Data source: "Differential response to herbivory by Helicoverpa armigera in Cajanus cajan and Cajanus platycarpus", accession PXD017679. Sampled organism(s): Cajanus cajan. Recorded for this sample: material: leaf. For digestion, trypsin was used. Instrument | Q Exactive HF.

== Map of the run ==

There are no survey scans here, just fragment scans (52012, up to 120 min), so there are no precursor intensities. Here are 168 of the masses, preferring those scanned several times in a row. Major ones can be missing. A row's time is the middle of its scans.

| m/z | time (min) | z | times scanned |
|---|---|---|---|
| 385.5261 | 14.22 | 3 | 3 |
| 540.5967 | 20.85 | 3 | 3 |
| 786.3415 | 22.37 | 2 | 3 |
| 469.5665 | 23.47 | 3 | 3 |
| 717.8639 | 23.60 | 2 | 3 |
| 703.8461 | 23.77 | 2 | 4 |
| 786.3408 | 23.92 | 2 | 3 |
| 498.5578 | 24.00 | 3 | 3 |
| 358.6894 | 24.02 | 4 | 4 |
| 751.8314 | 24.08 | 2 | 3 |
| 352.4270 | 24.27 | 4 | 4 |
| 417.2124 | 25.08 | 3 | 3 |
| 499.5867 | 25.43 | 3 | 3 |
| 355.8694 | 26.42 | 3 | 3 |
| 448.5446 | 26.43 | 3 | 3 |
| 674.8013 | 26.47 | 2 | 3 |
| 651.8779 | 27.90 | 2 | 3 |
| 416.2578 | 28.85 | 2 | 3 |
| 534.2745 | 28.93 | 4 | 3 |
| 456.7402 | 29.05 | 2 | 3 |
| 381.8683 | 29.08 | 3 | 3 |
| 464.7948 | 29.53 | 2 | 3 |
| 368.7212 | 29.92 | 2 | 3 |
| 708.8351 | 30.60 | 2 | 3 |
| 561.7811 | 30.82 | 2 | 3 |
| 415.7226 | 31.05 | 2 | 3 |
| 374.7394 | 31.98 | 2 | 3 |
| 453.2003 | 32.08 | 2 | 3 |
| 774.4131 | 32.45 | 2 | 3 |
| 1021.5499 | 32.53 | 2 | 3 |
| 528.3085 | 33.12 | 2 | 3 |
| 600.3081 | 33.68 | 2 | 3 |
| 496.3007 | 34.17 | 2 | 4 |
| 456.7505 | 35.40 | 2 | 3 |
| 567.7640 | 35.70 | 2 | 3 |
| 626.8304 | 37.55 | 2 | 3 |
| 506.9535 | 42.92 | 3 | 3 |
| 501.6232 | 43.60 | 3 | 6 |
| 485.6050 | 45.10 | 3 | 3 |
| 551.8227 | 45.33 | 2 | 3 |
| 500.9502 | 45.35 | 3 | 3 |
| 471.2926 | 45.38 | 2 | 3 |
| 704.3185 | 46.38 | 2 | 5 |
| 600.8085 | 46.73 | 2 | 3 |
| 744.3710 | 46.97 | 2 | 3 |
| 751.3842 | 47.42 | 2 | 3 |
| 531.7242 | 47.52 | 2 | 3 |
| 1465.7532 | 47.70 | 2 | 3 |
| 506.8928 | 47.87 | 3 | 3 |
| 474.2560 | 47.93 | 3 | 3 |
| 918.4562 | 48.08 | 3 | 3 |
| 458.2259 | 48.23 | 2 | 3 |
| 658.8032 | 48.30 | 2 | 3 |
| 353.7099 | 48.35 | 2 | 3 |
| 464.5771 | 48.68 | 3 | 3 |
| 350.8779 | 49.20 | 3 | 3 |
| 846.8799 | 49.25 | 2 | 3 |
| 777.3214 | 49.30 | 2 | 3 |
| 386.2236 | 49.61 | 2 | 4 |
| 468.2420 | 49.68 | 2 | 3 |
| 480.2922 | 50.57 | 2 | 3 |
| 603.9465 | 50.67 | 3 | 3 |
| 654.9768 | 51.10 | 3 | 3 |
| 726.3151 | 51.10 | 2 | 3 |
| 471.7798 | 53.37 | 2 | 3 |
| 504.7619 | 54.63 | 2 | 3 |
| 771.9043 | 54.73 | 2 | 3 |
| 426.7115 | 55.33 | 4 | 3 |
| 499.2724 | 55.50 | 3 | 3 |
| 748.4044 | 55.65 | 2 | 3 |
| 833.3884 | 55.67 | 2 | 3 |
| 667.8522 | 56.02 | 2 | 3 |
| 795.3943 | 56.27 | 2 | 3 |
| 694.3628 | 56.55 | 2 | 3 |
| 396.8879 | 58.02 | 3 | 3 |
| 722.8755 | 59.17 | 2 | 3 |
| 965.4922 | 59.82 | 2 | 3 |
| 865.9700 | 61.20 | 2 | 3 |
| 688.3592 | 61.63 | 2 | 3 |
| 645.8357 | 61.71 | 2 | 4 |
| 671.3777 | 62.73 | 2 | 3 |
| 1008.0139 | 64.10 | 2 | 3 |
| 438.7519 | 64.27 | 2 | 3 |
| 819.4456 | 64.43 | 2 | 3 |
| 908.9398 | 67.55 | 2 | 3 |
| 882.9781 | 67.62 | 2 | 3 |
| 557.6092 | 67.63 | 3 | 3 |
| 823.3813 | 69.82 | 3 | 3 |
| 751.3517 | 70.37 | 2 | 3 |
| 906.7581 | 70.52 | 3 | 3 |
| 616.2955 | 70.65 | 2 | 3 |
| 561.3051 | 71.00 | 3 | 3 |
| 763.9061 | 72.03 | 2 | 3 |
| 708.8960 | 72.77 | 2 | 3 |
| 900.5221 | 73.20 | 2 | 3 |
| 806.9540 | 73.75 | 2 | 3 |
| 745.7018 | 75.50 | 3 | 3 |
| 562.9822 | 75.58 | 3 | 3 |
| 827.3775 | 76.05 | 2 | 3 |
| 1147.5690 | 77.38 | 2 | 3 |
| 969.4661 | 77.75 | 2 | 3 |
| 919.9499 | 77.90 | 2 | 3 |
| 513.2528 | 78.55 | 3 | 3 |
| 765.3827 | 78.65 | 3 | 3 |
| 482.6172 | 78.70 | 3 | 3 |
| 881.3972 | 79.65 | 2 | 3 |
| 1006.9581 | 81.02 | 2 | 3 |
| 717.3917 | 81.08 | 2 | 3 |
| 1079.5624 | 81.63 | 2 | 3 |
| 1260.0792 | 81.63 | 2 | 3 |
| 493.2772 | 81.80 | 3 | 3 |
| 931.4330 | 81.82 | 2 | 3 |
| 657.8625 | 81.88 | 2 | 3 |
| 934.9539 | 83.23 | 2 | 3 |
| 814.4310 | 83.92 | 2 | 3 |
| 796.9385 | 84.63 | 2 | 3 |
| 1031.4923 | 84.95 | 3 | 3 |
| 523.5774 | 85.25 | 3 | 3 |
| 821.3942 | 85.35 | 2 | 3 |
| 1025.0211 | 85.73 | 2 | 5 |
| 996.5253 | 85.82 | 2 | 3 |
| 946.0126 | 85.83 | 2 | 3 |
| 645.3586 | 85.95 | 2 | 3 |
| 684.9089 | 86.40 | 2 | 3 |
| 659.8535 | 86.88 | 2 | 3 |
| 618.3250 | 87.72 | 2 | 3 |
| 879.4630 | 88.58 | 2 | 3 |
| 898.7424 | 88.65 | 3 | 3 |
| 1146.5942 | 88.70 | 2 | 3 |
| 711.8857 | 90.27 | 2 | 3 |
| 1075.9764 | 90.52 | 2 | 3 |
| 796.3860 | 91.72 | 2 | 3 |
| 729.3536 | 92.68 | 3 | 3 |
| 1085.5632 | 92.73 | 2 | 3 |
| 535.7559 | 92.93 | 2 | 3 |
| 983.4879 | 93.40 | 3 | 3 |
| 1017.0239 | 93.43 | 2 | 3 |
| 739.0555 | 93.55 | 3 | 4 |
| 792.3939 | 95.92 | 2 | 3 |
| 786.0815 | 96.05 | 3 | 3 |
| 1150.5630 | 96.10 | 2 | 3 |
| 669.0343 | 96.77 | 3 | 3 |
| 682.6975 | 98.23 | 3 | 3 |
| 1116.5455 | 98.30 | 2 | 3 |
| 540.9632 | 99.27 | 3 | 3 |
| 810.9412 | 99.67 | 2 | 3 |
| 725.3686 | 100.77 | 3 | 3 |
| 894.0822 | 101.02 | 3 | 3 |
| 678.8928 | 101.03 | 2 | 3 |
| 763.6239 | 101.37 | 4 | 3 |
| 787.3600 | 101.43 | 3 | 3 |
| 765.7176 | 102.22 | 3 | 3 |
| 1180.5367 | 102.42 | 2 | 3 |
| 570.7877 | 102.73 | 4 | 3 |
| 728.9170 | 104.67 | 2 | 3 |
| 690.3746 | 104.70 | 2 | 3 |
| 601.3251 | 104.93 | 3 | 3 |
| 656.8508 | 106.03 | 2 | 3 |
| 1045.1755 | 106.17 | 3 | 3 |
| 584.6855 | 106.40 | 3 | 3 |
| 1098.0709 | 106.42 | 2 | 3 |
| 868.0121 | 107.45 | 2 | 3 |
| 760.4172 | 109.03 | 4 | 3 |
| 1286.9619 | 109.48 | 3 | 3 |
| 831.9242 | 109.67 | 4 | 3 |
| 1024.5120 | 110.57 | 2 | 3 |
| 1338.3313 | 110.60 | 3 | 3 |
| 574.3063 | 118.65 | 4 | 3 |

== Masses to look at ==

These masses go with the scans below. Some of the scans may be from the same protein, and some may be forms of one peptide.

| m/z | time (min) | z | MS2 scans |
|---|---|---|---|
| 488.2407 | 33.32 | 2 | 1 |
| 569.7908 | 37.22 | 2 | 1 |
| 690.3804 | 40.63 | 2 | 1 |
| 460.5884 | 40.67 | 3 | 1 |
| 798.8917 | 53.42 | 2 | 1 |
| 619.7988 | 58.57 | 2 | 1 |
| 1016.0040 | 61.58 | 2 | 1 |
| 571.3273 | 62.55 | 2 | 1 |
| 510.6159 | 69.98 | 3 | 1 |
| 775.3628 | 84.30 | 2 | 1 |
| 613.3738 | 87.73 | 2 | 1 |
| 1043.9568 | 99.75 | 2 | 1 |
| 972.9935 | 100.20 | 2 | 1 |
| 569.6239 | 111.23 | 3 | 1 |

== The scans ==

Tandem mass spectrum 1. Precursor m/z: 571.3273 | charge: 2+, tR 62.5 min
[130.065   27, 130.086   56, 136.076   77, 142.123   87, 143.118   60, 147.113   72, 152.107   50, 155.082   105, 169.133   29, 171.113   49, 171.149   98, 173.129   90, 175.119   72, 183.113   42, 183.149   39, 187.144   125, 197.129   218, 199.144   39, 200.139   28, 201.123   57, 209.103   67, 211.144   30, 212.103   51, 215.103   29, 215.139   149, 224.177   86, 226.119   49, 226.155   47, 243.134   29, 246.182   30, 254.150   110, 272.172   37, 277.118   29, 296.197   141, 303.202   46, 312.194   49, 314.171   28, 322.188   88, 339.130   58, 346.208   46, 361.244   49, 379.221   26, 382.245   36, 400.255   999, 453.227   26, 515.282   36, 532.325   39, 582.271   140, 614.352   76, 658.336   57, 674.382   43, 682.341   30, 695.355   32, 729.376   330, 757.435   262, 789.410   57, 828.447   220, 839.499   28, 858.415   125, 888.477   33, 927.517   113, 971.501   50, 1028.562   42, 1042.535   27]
Likeliest peptide: LTVVDVDPGVK [secure]
Source protein: Elongation factor P (KK1_033778, A0A151RQD8)
Peak assignments: y1-NH3 (130.09) | y1 (147.11) | internal-PG (155.08) | internal-VV-CO (171.15) | internal-TV-CO (173.13) | internal-TV-H2O (183.11) | a2 (187.14) | b2-H2O (197.13) | internal-VV (199.14) | internal-TV (201.12) | internal-VD (215.10) | b2 (215.14) | y2 (246.18) | internal-PGV (254.15) | b3-H2O (296.20) | y3 (303.20) | internal-VVD (314.17) | y4-H2O (382.25) | y4 (400.26) | y5 (515.28) | y6 (614.35) | y7 (729.38) | y8 (828.45) | y9 (927.52) | y10 (1028.56)

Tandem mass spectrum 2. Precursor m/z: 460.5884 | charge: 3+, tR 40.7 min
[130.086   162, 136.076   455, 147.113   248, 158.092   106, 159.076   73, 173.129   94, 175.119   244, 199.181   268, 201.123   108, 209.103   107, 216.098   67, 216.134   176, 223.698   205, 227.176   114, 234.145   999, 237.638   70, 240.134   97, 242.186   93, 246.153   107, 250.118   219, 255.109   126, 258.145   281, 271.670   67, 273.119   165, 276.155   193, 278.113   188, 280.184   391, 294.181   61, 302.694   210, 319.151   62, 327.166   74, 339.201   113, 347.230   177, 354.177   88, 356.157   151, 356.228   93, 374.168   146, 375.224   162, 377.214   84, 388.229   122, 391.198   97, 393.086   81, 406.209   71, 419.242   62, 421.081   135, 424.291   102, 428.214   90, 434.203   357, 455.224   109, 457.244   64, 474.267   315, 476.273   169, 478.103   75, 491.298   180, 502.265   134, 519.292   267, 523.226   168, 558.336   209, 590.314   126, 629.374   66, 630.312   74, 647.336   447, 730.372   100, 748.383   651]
Likeliest peptide: LKNYITGNTVEK [secure]
Source protein: Elongation factor P (KK1_033778, A0A151RQD8)
Peak assignments: y1-NH3 (130.09) | Imm-Y (136.08) | y1 (147.11) | b2 (242.19) | internal-TGN-H2O (255.11) | y2-H2O (258.15) | internal-TGN (273.12) | y2 (276.16) | b3-NH3 (339.20) | b3 (356.23) | internal-TGNT (374.17) | y3 (375.22) | internal-NYI (391.20) | internal-KNY (406.21) | y4 (476.27) | a4 (491.30) | b4-NH3 (502.27) | b4 (519.29) | y5 (590.31) | y6-NH3 (630.31) | y6 (647.34) | y7-H2O (730.37) | y7 (748.38)

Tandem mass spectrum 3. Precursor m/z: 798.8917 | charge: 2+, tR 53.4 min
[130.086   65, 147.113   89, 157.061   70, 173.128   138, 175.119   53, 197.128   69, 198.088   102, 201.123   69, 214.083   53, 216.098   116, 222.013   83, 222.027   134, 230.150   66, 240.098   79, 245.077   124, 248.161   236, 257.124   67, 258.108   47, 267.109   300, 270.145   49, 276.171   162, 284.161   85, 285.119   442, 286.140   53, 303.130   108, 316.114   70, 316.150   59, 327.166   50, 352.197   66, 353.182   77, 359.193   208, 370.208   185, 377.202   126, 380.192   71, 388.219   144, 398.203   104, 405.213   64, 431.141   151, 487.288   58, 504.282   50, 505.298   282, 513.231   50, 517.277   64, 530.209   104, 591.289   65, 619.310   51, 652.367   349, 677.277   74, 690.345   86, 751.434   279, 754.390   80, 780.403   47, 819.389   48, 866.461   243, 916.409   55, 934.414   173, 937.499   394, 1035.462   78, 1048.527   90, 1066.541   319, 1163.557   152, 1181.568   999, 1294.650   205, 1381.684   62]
Likeliest peptide: AGSSIDEADVFKETK [secure]
Source protein: Elongation factor P (KK1_033778, A0A151RQD8)
Peak assignments: y1-NH3 (130.09) | y1 (147.11) | internal-SI-CO (173.13) | b3-H2O (198.09) | internal-SI (201.12) | b3 (216.10) | y2-H2O (230.15) | internal-DE (245.08) | y2 (248.16) | internal-FK (276.17) | b4-H2O (285.12) | internal-ADV (286.14) | b4 (303.13) | internal-DEA (316.11) | internal-SID (316.15) | y3-H2O (359.19) | y3 (377.20) | b5-H2O (398.20) | internal-FKE (405.21) | internal-DEAD (431.14) | y4-H2O (487.29) | internal-VFKE (504.28) | y4 (505.30) | b6-H2O (513.23) | y10(2+) (591.29) | y5 (652.37) | y6 (751.43) | y7 (866.46) | y8 (937.50) | y9-H2O (1048.53) | y9 (1066.54) | y10-H2O (1163.56) | y10 (1181.57) | y11 (1294.65) | y12 (1381.68)

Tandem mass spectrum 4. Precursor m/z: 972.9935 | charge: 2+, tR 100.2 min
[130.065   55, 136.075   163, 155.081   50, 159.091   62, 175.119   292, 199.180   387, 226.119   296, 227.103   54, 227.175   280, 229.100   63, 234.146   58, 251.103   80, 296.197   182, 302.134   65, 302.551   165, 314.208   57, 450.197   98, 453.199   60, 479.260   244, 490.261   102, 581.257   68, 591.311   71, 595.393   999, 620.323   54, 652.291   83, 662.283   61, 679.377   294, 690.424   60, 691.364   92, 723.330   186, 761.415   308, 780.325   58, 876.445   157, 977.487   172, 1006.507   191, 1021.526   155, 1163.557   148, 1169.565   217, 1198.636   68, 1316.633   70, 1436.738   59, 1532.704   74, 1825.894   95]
Likeliest peptide: LISVDTFYSEVASEAVSK [secure]
Source protein: Folic acid synthesis protein fol1 (KK1_009029, A0A151TS10)
Peak assignments: Imm-Y (136.08) | a2 (199.18) | b2 (227.18) | y2 (234.15) | b3-H2O (296.20) | internal-SVD (302.13) | b3 (314.21) | y6 (620.32) | y7 (691.36) | y10 (1006.51) | y11 (1169.57) | y12 (1316.63) | y14 (1532.70)

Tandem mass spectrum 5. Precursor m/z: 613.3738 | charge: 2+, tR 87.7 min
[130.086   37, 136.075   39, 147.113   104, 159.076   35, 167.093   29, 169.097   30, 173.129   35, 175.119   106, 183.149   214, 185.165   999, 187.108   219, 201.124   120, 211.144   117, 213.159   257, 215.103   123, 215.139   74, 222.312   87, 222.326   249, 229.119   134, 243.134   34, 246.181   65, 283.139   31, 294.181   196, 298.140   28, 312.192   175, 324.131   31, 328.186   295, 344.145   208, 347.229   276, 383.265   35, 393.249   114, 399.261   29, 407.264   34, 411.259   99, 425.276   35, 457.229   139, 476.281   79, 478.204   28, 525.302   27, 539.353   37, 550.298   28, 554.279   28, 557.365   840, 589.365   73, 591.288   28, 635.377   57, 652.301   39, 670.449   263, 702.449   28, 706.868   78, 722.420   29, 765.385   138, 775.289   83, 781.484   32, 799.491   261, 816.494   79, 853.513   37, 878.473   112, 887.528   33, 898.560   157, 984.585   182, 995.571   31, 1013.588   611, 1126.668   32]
Likeliest peptide: VIDVELPITVK [secure]
Source protein: Elongation factor P (KK1_033778, A0A151RQD8)
Peak assignments: y1-NH3 (130.09) | y1 (147.11) | internal-TV-CO (173.13) | internal-LP-CO (183.15) | a2 (185.17) | internal-DV-CO (187.11) | internal-TV (201.12) | internal-LP (211.14) | b2 (213.16) | internal-DV (215.10) | internal-IT (215.14) | internal-ID (229.12) | internal-EL (243.13) | y2 (246.18) | internal-PIT-H2O (294.18) | internal-PIT (312.19) | b3 (328.19) | internal-DVE (344.15) | y3 (347.23) | internal-PITV (411.26) | internal-LPIT (425.28) | internal-IDVE (457.23) | y5-H2O (539.35) | y5 (557.37) | y6 (670.45) | y7-H2O (781.48) | y7 (799.49) | y8 (898.56) | y9-H2O (995.57) | y9 (1013.59) | y10 (1126.67)

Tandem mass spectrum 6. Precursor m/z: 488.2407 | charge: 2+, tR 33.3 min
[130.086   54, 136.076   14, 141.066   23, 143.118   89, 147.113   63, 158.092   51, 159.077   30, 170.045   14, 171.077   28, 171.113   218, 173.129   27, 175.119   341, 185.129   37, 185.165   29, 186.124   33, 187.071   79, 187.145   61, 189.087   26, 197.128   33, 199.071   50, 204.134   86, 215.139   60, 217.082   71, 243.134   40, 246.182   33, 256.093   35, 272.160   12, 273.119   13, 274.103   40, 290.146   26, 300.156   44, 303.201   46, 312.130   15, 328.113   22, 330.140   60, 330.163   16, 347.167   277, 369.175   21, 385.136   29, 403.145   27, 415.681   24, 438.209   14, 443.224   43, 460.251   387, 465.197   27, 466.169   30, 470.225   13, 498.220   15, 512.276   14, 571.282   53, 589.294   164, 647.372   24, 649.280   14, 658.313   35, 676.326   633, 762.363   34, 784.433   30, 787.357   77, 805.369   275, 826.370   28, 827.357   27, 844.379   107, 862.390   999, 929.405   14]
Likeliest peptide: LGESEIGDR [secure]
Source protein: Elongation factor P (KK1_033778, A0A151RQD8)
Peak assignments: a2 (143.12) | y1-NH3 (158.09) | internal-GE-CO (159.08) | b2 (171.11) | y1 (175.12) | internal-GE (187.07) | internal-ES-CO (189.09) | internal-ES-H2O (199.07) | internal-EI-CO (215.14) | internal-ES (217.08) | internal-EI (243.13) | internal-GES-H2O (256.09) | a3 (272.16) | y2-NH3 (273.12) | internal-GES (274.10) | y2 (290.15) | b3 (300.16) | y3-NH3 (330.14) | y3 (347.17) | b4-H2O (369.18) | internal-GESE (403.15) | y4-NH3 (443.22) | y4 (460.25) | b5-H2O (498.22) | y5-H2O (571.28) | y5 (589.29) | y6-H2O (658.31) | y6 (676.33) | y7-H2O (787.36) | y7 (805.37) | y8-H2O (844.38) | y8 (862.39)

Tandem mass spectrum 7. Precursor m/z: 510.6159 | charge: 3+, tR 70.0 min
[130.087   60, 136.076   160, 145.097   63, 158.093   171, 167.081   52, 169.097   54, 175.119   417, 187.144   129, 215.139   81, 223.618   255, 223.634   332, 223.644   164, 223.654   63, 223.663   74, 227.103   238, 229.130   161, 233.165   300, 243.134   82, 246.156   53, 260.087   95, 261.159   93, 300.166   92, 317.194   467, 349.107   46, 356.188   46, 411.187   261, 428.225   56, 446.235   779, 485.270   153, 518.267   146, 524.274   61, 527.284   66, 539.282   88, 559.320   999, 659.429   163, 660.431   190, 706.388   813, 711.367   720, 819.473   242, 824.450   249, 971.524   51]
Likeliest peptide: TAKPSPEIFLEAAR [secure]
Source protein: riboflavin kinase (KK1_026886, A0A151S8Q7)
Peak assignments: a2 (145.10) | y1-NH3 (158.09) | y1 (175.12) | internal-EI-CO (215.14) | internal-PE (227.10) | y2-NH3 (229.13) | internal-IF-CO (233.17) | internal-EI (243.13) | y2 (246.16) | internal-IF (261.16) | y3-NH3 (300.17) | y3 (317.19) | b7(2+) (356.19) | internal-PSPE (411.19) | y4-H2O (428.23) | y4 (446.24) | b5 (485.27) | internal-PSPEI (524.27) | y5 (559.32) | y6 (706.39) | b7 (711.37) | y7 (819.47) | b8 (824.45) | b9 (971.52)

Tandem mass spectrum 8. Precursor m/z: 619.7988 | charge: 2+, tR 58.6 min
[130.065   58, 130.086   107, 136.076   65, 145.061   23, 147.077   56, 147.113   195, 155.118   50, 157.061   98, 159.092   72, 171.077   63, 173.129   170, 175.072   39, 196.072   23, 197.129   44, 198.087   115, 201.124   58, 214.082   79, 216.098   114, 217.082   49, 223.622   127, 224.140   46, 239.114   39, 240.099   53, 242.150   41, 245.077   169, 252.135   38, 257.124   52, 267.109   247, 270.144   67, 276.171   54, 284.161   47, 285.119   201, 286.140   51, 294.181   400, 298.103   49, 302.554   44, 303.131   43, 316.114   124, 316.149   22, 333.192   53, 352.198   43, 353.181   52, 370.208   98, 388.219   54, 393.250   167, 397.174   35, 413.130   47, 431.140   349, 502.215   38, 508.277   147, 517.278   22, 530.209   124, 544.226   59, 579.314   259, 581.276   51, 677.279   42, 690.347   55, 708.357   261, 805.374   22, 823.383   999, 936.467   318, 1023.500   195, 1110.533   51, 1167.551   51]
Against scan 3, this peptide measures about 358.19 Da lighter. Shared peaks include scan 3's b3, b4 and y1. Moved by the same mass: that scan's y5 to 294.18 (y2 here), y6 to 393.25 (y3 here), y7 to 508.28 (y4 here), y8 to 579.31 (y5 here), y9 to 708.36 (y6 here).
Likeliest peptide: AGSSIDEADVFK [secure]
Source protein: Elongation factor P (KK1_033778, A0A151RQD8)
Peak assignments: y1-NH3 (130.09) | internal-GS (145.06) | internal-SS-CO (147.08) | y1 (147.11) | internal-SS-H2O (157.06) | internal-SI-CO (173.13) | internal-SS (175.07) | b3-H2O (198.09) | internal-SI (201.12) | b3 (216.10) | internal-DE-CO (217.08) | internal-DE (245.08) | y2-H2O (276.17) | b4-H2O (285.12) | internal-ADV (286.14) | y2 (294.18) | internal-DEA-H2O (298.10) | b4 (303.13) | internal-DEA (316.11) | internal-SID (316.15) | y3 (393.25) | internal-DEAD (431.14) | y4 (508.28) | y5 (579.31) | y6-H2O (690.35) | y6 (708.36) | y7-H2O (805.37) | y7 (823.38) | y8 (936.47) | y9 (1023.50) | y10 (1110.53) | y11 (1167.55)

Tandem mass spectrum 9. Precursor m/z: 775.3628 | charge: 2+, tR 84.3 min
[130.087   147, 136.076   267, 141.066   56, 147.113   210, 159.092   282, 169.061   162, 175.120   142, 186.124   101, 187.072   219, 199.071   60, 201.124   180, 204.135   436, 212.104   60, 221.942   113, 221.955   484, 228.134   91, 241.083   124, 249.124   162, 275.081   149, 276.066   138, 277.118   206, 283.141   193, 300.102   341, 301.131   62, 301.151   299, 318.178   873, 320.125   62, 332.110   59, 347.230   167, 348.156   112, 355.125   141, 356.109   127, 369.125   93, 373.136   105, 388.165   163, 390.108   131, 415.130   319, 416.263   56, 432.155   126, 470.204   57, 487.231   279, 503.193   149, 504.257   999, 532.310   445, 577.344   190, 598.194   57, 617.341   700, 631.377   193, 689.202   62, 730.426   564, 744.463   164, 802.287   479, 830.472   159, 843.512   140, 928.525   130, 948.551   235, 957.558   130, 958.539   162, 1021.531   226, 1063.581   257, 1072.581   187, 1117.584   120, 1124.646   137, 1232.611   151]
Likeliest peptide: EGMDC(+57.02)NLLLWNGK [secure]
Source protein: Elongation factor P (KK1_033778, A0A151RQD8)
Peak assignments: y1-NH3 (130.09) | y1 (147.11) | Imm-W (159.09) | b2-H2O (169.06) | y2-H2O (186.12) | b2 (187.07) | y2 (204.14) | internal-NL (228.13) | internal-C(+57.02)N (275.08) | internal-DC(+57.02) (276.07) | b3-H2O (300.10) | internal-WN (301.13) | y3-NH3 (301.15) | y3 (318.18) | internal-C(+57.02)NL (388.17) | internal-DC(+57.02)N (390.11) | b4-H2O (415.13) | y4-NH3 (487.23) | internal-DC(+57.02)NL (503.19) | y4 (504.26) | y5 (617.34) | b6-H2O (689.20) | y6 (730.43) | b7-H2O (802.29) | y7 (843.51) | y8 (957.56) | y9 (1117.58) | y10 (1232.61)
Likely interfering peptide: QEDIDGFLVGGASLK, charge 2, m/z 774.90; its peaks: y3 (347.23) | b3 (373.14) | y6 (532.31) | y7 (631.38) | y8 (744.46) | y10 (948.55) | y11 (1063.58)

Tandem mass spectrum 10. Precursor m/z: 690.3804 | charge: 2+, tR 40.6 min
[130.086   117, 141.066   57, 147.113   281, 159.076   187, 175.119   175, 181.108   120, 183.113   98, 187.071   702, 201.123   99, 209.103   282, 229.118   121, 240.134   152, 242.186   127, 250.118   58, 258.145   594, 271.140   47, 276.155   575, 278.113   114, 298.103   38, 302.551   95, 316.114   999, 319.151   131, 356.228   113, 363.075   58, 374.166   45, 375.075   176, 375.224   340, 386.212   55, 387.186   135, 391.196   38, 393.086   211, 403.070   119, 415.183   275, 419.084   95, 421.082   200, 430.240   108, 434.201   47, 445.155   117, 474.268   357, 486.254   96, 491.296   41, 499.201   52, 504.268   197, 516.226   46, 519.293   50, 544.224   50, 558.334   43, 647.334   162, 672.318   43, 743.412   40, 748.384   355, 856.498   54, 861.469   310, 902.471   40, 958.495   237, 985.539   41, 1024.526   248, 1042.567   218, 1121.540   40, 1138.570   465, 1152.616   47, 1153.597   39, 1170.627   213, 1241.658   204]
Same neutral mass as scan 2, at another charge and at about the same time. Recurring here: that scan's b2, b3, b4, y1, y2, y3, y6 and y7.
Likeliest peptide: LKNYITGNTVEK [secure]
Source protein: Elongation factor P (KK1_033778, A0A151RQD8)
Peak assignments: y1-NH3 (130.09) | y1 (147.11) | b2 (242.19) | y2-H2O (258.15) | y2 (276.16) | b3 (356.23) | internal-TGNT (374.17) | y3 (375.22) | internal-NYI (391.20) | a4 (491.30) | b4 (519.29) | y6 (647.33) | y7 (748.38) | y8 (861.47) | y9 (1024.53) | y10-NH3 (1121.54) | y10 (1138.57)

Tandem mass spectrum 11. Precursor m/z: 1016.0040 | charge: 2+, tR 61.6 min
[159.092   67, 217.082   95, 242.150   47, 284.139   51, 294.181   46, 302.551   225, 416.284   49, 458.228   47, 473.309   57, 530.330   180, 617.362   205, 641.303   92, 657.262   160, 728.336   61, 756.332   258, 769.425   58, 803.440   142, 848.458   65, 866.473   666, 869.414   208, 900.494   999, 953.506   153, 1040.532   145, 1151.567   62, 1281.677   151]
Likeliest peptide: SEIQYELQSSPPNNPVTK [probable]
Source protein: Mitochondrial acidic protein MAM33 (KK1_040385, A0A151R6X2)
Peak assignments: b2 (217.08) | b4 (458.23) | y7 (769.43) | y8-H2O (848.46) | y8 (866.47) | y9 (953.51) | y10 (1040.53) | y11-NH3 (1151.57) | y12 (1281.68)

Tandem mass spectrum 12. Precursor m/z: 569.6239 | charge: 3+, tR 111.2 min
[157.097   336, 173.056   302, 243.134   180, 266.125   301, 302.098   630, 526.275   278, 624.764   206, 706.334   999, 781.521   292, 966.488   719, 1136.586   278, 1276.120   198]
Likeliest peptide: GVGDELAVFLHQYMK [probable]
Source protein: Mitochondrial acidic protein MAM33 (KK1_040385, A0A151R6X2)
Peak assignments: b2 (157.10) | internal-GD (173.06) | internal-EL (243.13) | internal-HQ (266.13) | internal-GDE (302.10) | internal-FLHQ (526.28) | y5 (706.33) | y7 (966.49) | y9 (1136.59)

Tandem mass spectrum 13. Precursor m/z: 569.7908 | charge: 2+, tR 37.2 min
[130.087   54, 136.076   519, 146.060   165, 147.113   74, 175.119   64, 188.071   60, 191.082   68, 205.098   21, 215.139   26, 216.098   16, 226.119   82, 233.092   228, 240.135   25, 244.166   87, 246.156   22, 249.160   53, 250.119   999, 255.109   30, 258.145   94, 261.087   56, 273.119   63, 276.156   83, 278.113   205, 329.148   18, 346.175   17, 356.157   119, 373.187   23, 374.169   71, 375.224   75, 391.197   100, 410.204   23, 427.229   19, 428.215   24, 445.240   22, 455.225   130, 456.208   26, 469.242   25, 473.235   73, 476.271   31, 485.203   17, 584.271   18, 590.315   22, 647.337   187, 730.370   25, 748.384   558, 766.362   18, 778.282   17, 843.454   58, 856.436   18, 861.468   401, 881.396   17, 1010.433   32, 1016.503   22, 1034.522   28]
Relative to scan 2, this peptide measures about 241.18 Da lighter. The peaks in common include scan 2's y1, y2, y3, y4, y5, y6 and y7. Moved by the same mass: that scan's b4 to 278.11 (b2 here).
Likeliest peptide: NYITGNTVEK [secure]
Source protein: Elongation factor P (KK1_033778, A0A151RQD8)
Peak assignments: y1-NH3 (130.09) | Imm-Y (136.08) | y1 (147.11) | internal-IT (215.14) | internal-NT (216.10) | a2 (250.12) | internal-TGN-H2O (255.11) | y2-H2O (258.15) | b2-NH3 (261.09) | internal-TGN (273.12) | y2 (276.16) | b2 (278.11) | b3-H2O (373.19) | b3-NH3 (374.17) | y3 (375.22) | b3 (391.20) | y4 (476.27) | y5 (590.32) | y6 (647.34) | y7-H2O (730.37) | y7 (748.38) | y8-H2O (843.45) | y8 (861.47)

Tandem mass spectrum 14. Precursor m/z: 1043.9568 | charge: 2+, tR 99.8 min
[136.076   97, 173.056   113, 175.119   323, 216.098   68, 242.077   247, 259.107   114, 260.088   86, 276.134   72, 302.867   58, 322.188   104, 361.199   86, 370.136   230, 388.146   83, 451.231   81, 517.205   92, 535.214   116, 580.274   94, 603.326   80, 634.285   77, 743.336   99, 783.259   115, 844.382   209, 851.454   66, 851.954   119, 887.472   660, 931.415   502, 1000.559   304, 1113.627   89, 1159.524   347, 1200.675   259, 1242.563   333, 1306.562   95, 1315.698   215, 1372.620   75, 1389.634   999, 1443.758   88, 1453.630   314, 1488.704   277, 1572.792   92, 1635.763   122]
Likeliest peptide: DGSQFVFM(+15.99)DLSTYEEFR [secure]
Source protein: Elongation factor P (KK1_033778, A0A151RQD8)
Peak assignments: Imm-Y (136.08) | b2 (173.06) | y1 (175.12) | internal-SQ (216.10) | b3-H2O (242.08) | b3 (260.09) | internal-QF (276.13) | y2 (322.19) | b4-H2O (370.14) | b4 (388.15) | y3 (451.23) | b5-H2O (517.21) | b5 (535.21) | y4 (580.27) | b6 (634.29) | y5 (743.34) | y6 (844.38) | y7 (931.42) | y9 (1159.52) | y10-CH4SO (1242.56) | y10 (1306.56) | y11-CH4SO (1389.63) | y11 (1453.63) | y12-CH4SO (1488.70) | y13-CH4SO (1635.76)

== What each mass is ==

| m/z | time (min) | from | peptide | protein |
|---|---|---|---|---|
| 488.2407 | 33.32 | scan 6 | LGESEIGDR | Elongation factor P (A0A151RQD8) |
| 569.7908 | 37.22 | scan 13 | NYITGNTVEK | Elongation factor P (A0A151RQD8) |
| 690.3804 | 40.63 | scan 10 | LKNYITGNTVEK | Elongation factor P (A0A151RQD8) |
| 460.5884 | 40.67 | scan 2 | LKNYITGNTVEK | Elongation factor P (A0A151RQD8) |
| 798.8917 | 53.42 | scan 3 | AGSSIDEADVFKETK | Elongation factor P (A0A151RQD8) |
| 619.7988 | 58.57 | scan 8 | AGSSIDEADVFK | Elongation factor P (A0A151RQD8) |
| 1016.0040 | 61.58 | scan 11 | SEIQYELQSSPPNNPVTK | Mitochondrial acidic protein MAM33 (A0A151R6X2) |
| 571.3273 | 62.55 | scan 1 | LTVVDVDPGVK | Elongation factor P (A0A151RQD8) |
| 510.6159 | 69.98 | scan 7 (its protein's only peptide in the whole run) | TAKPSPEIFLEAAR | riboflavin kinase (A0A151S8Q7) (rests on one peptide) |
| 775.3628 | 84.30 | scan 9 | EGMDC(+57.02)NLLLWNGK | Elongation factor P (A0A151RQD8) |
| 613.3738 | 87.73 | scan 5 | VIDVELPITVK | Elongation factor P (A0A151RQD8) |
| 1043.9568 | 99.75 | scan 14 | DGSQFVFM(+15.99)DLSTYEEFR | Elongation factor P (A0A151RQD8) |
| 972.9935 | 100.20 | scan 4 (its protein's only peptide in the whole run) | LISVDTFYSEVASEAVSK | Folic acid synthesis protein fol1 (A0A151TS10) (rests on one peptide) |
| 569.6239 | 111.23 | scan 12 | GVGDELAVFLHQYMK | Mitochondrial acidic protein MAM33 (A0A151R6X2) |

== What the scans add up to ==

- Scans 1, 2, 3, 5, 6, 8, 9, 10, 13 and 14: 9 peptides of Elongation factor P (KK1_033778, A0A151RQD8). These scans cover residues 92-103, 107-121, 127-152 and 158-192 of its 236 residues.
- Scans 11 and 12: 2 peptides of Mitochondrial acidic protein MAM33 (KK1_040385, A0A151R6X2). These scans cover residues 16-33 and 158-172 of its 193 residues.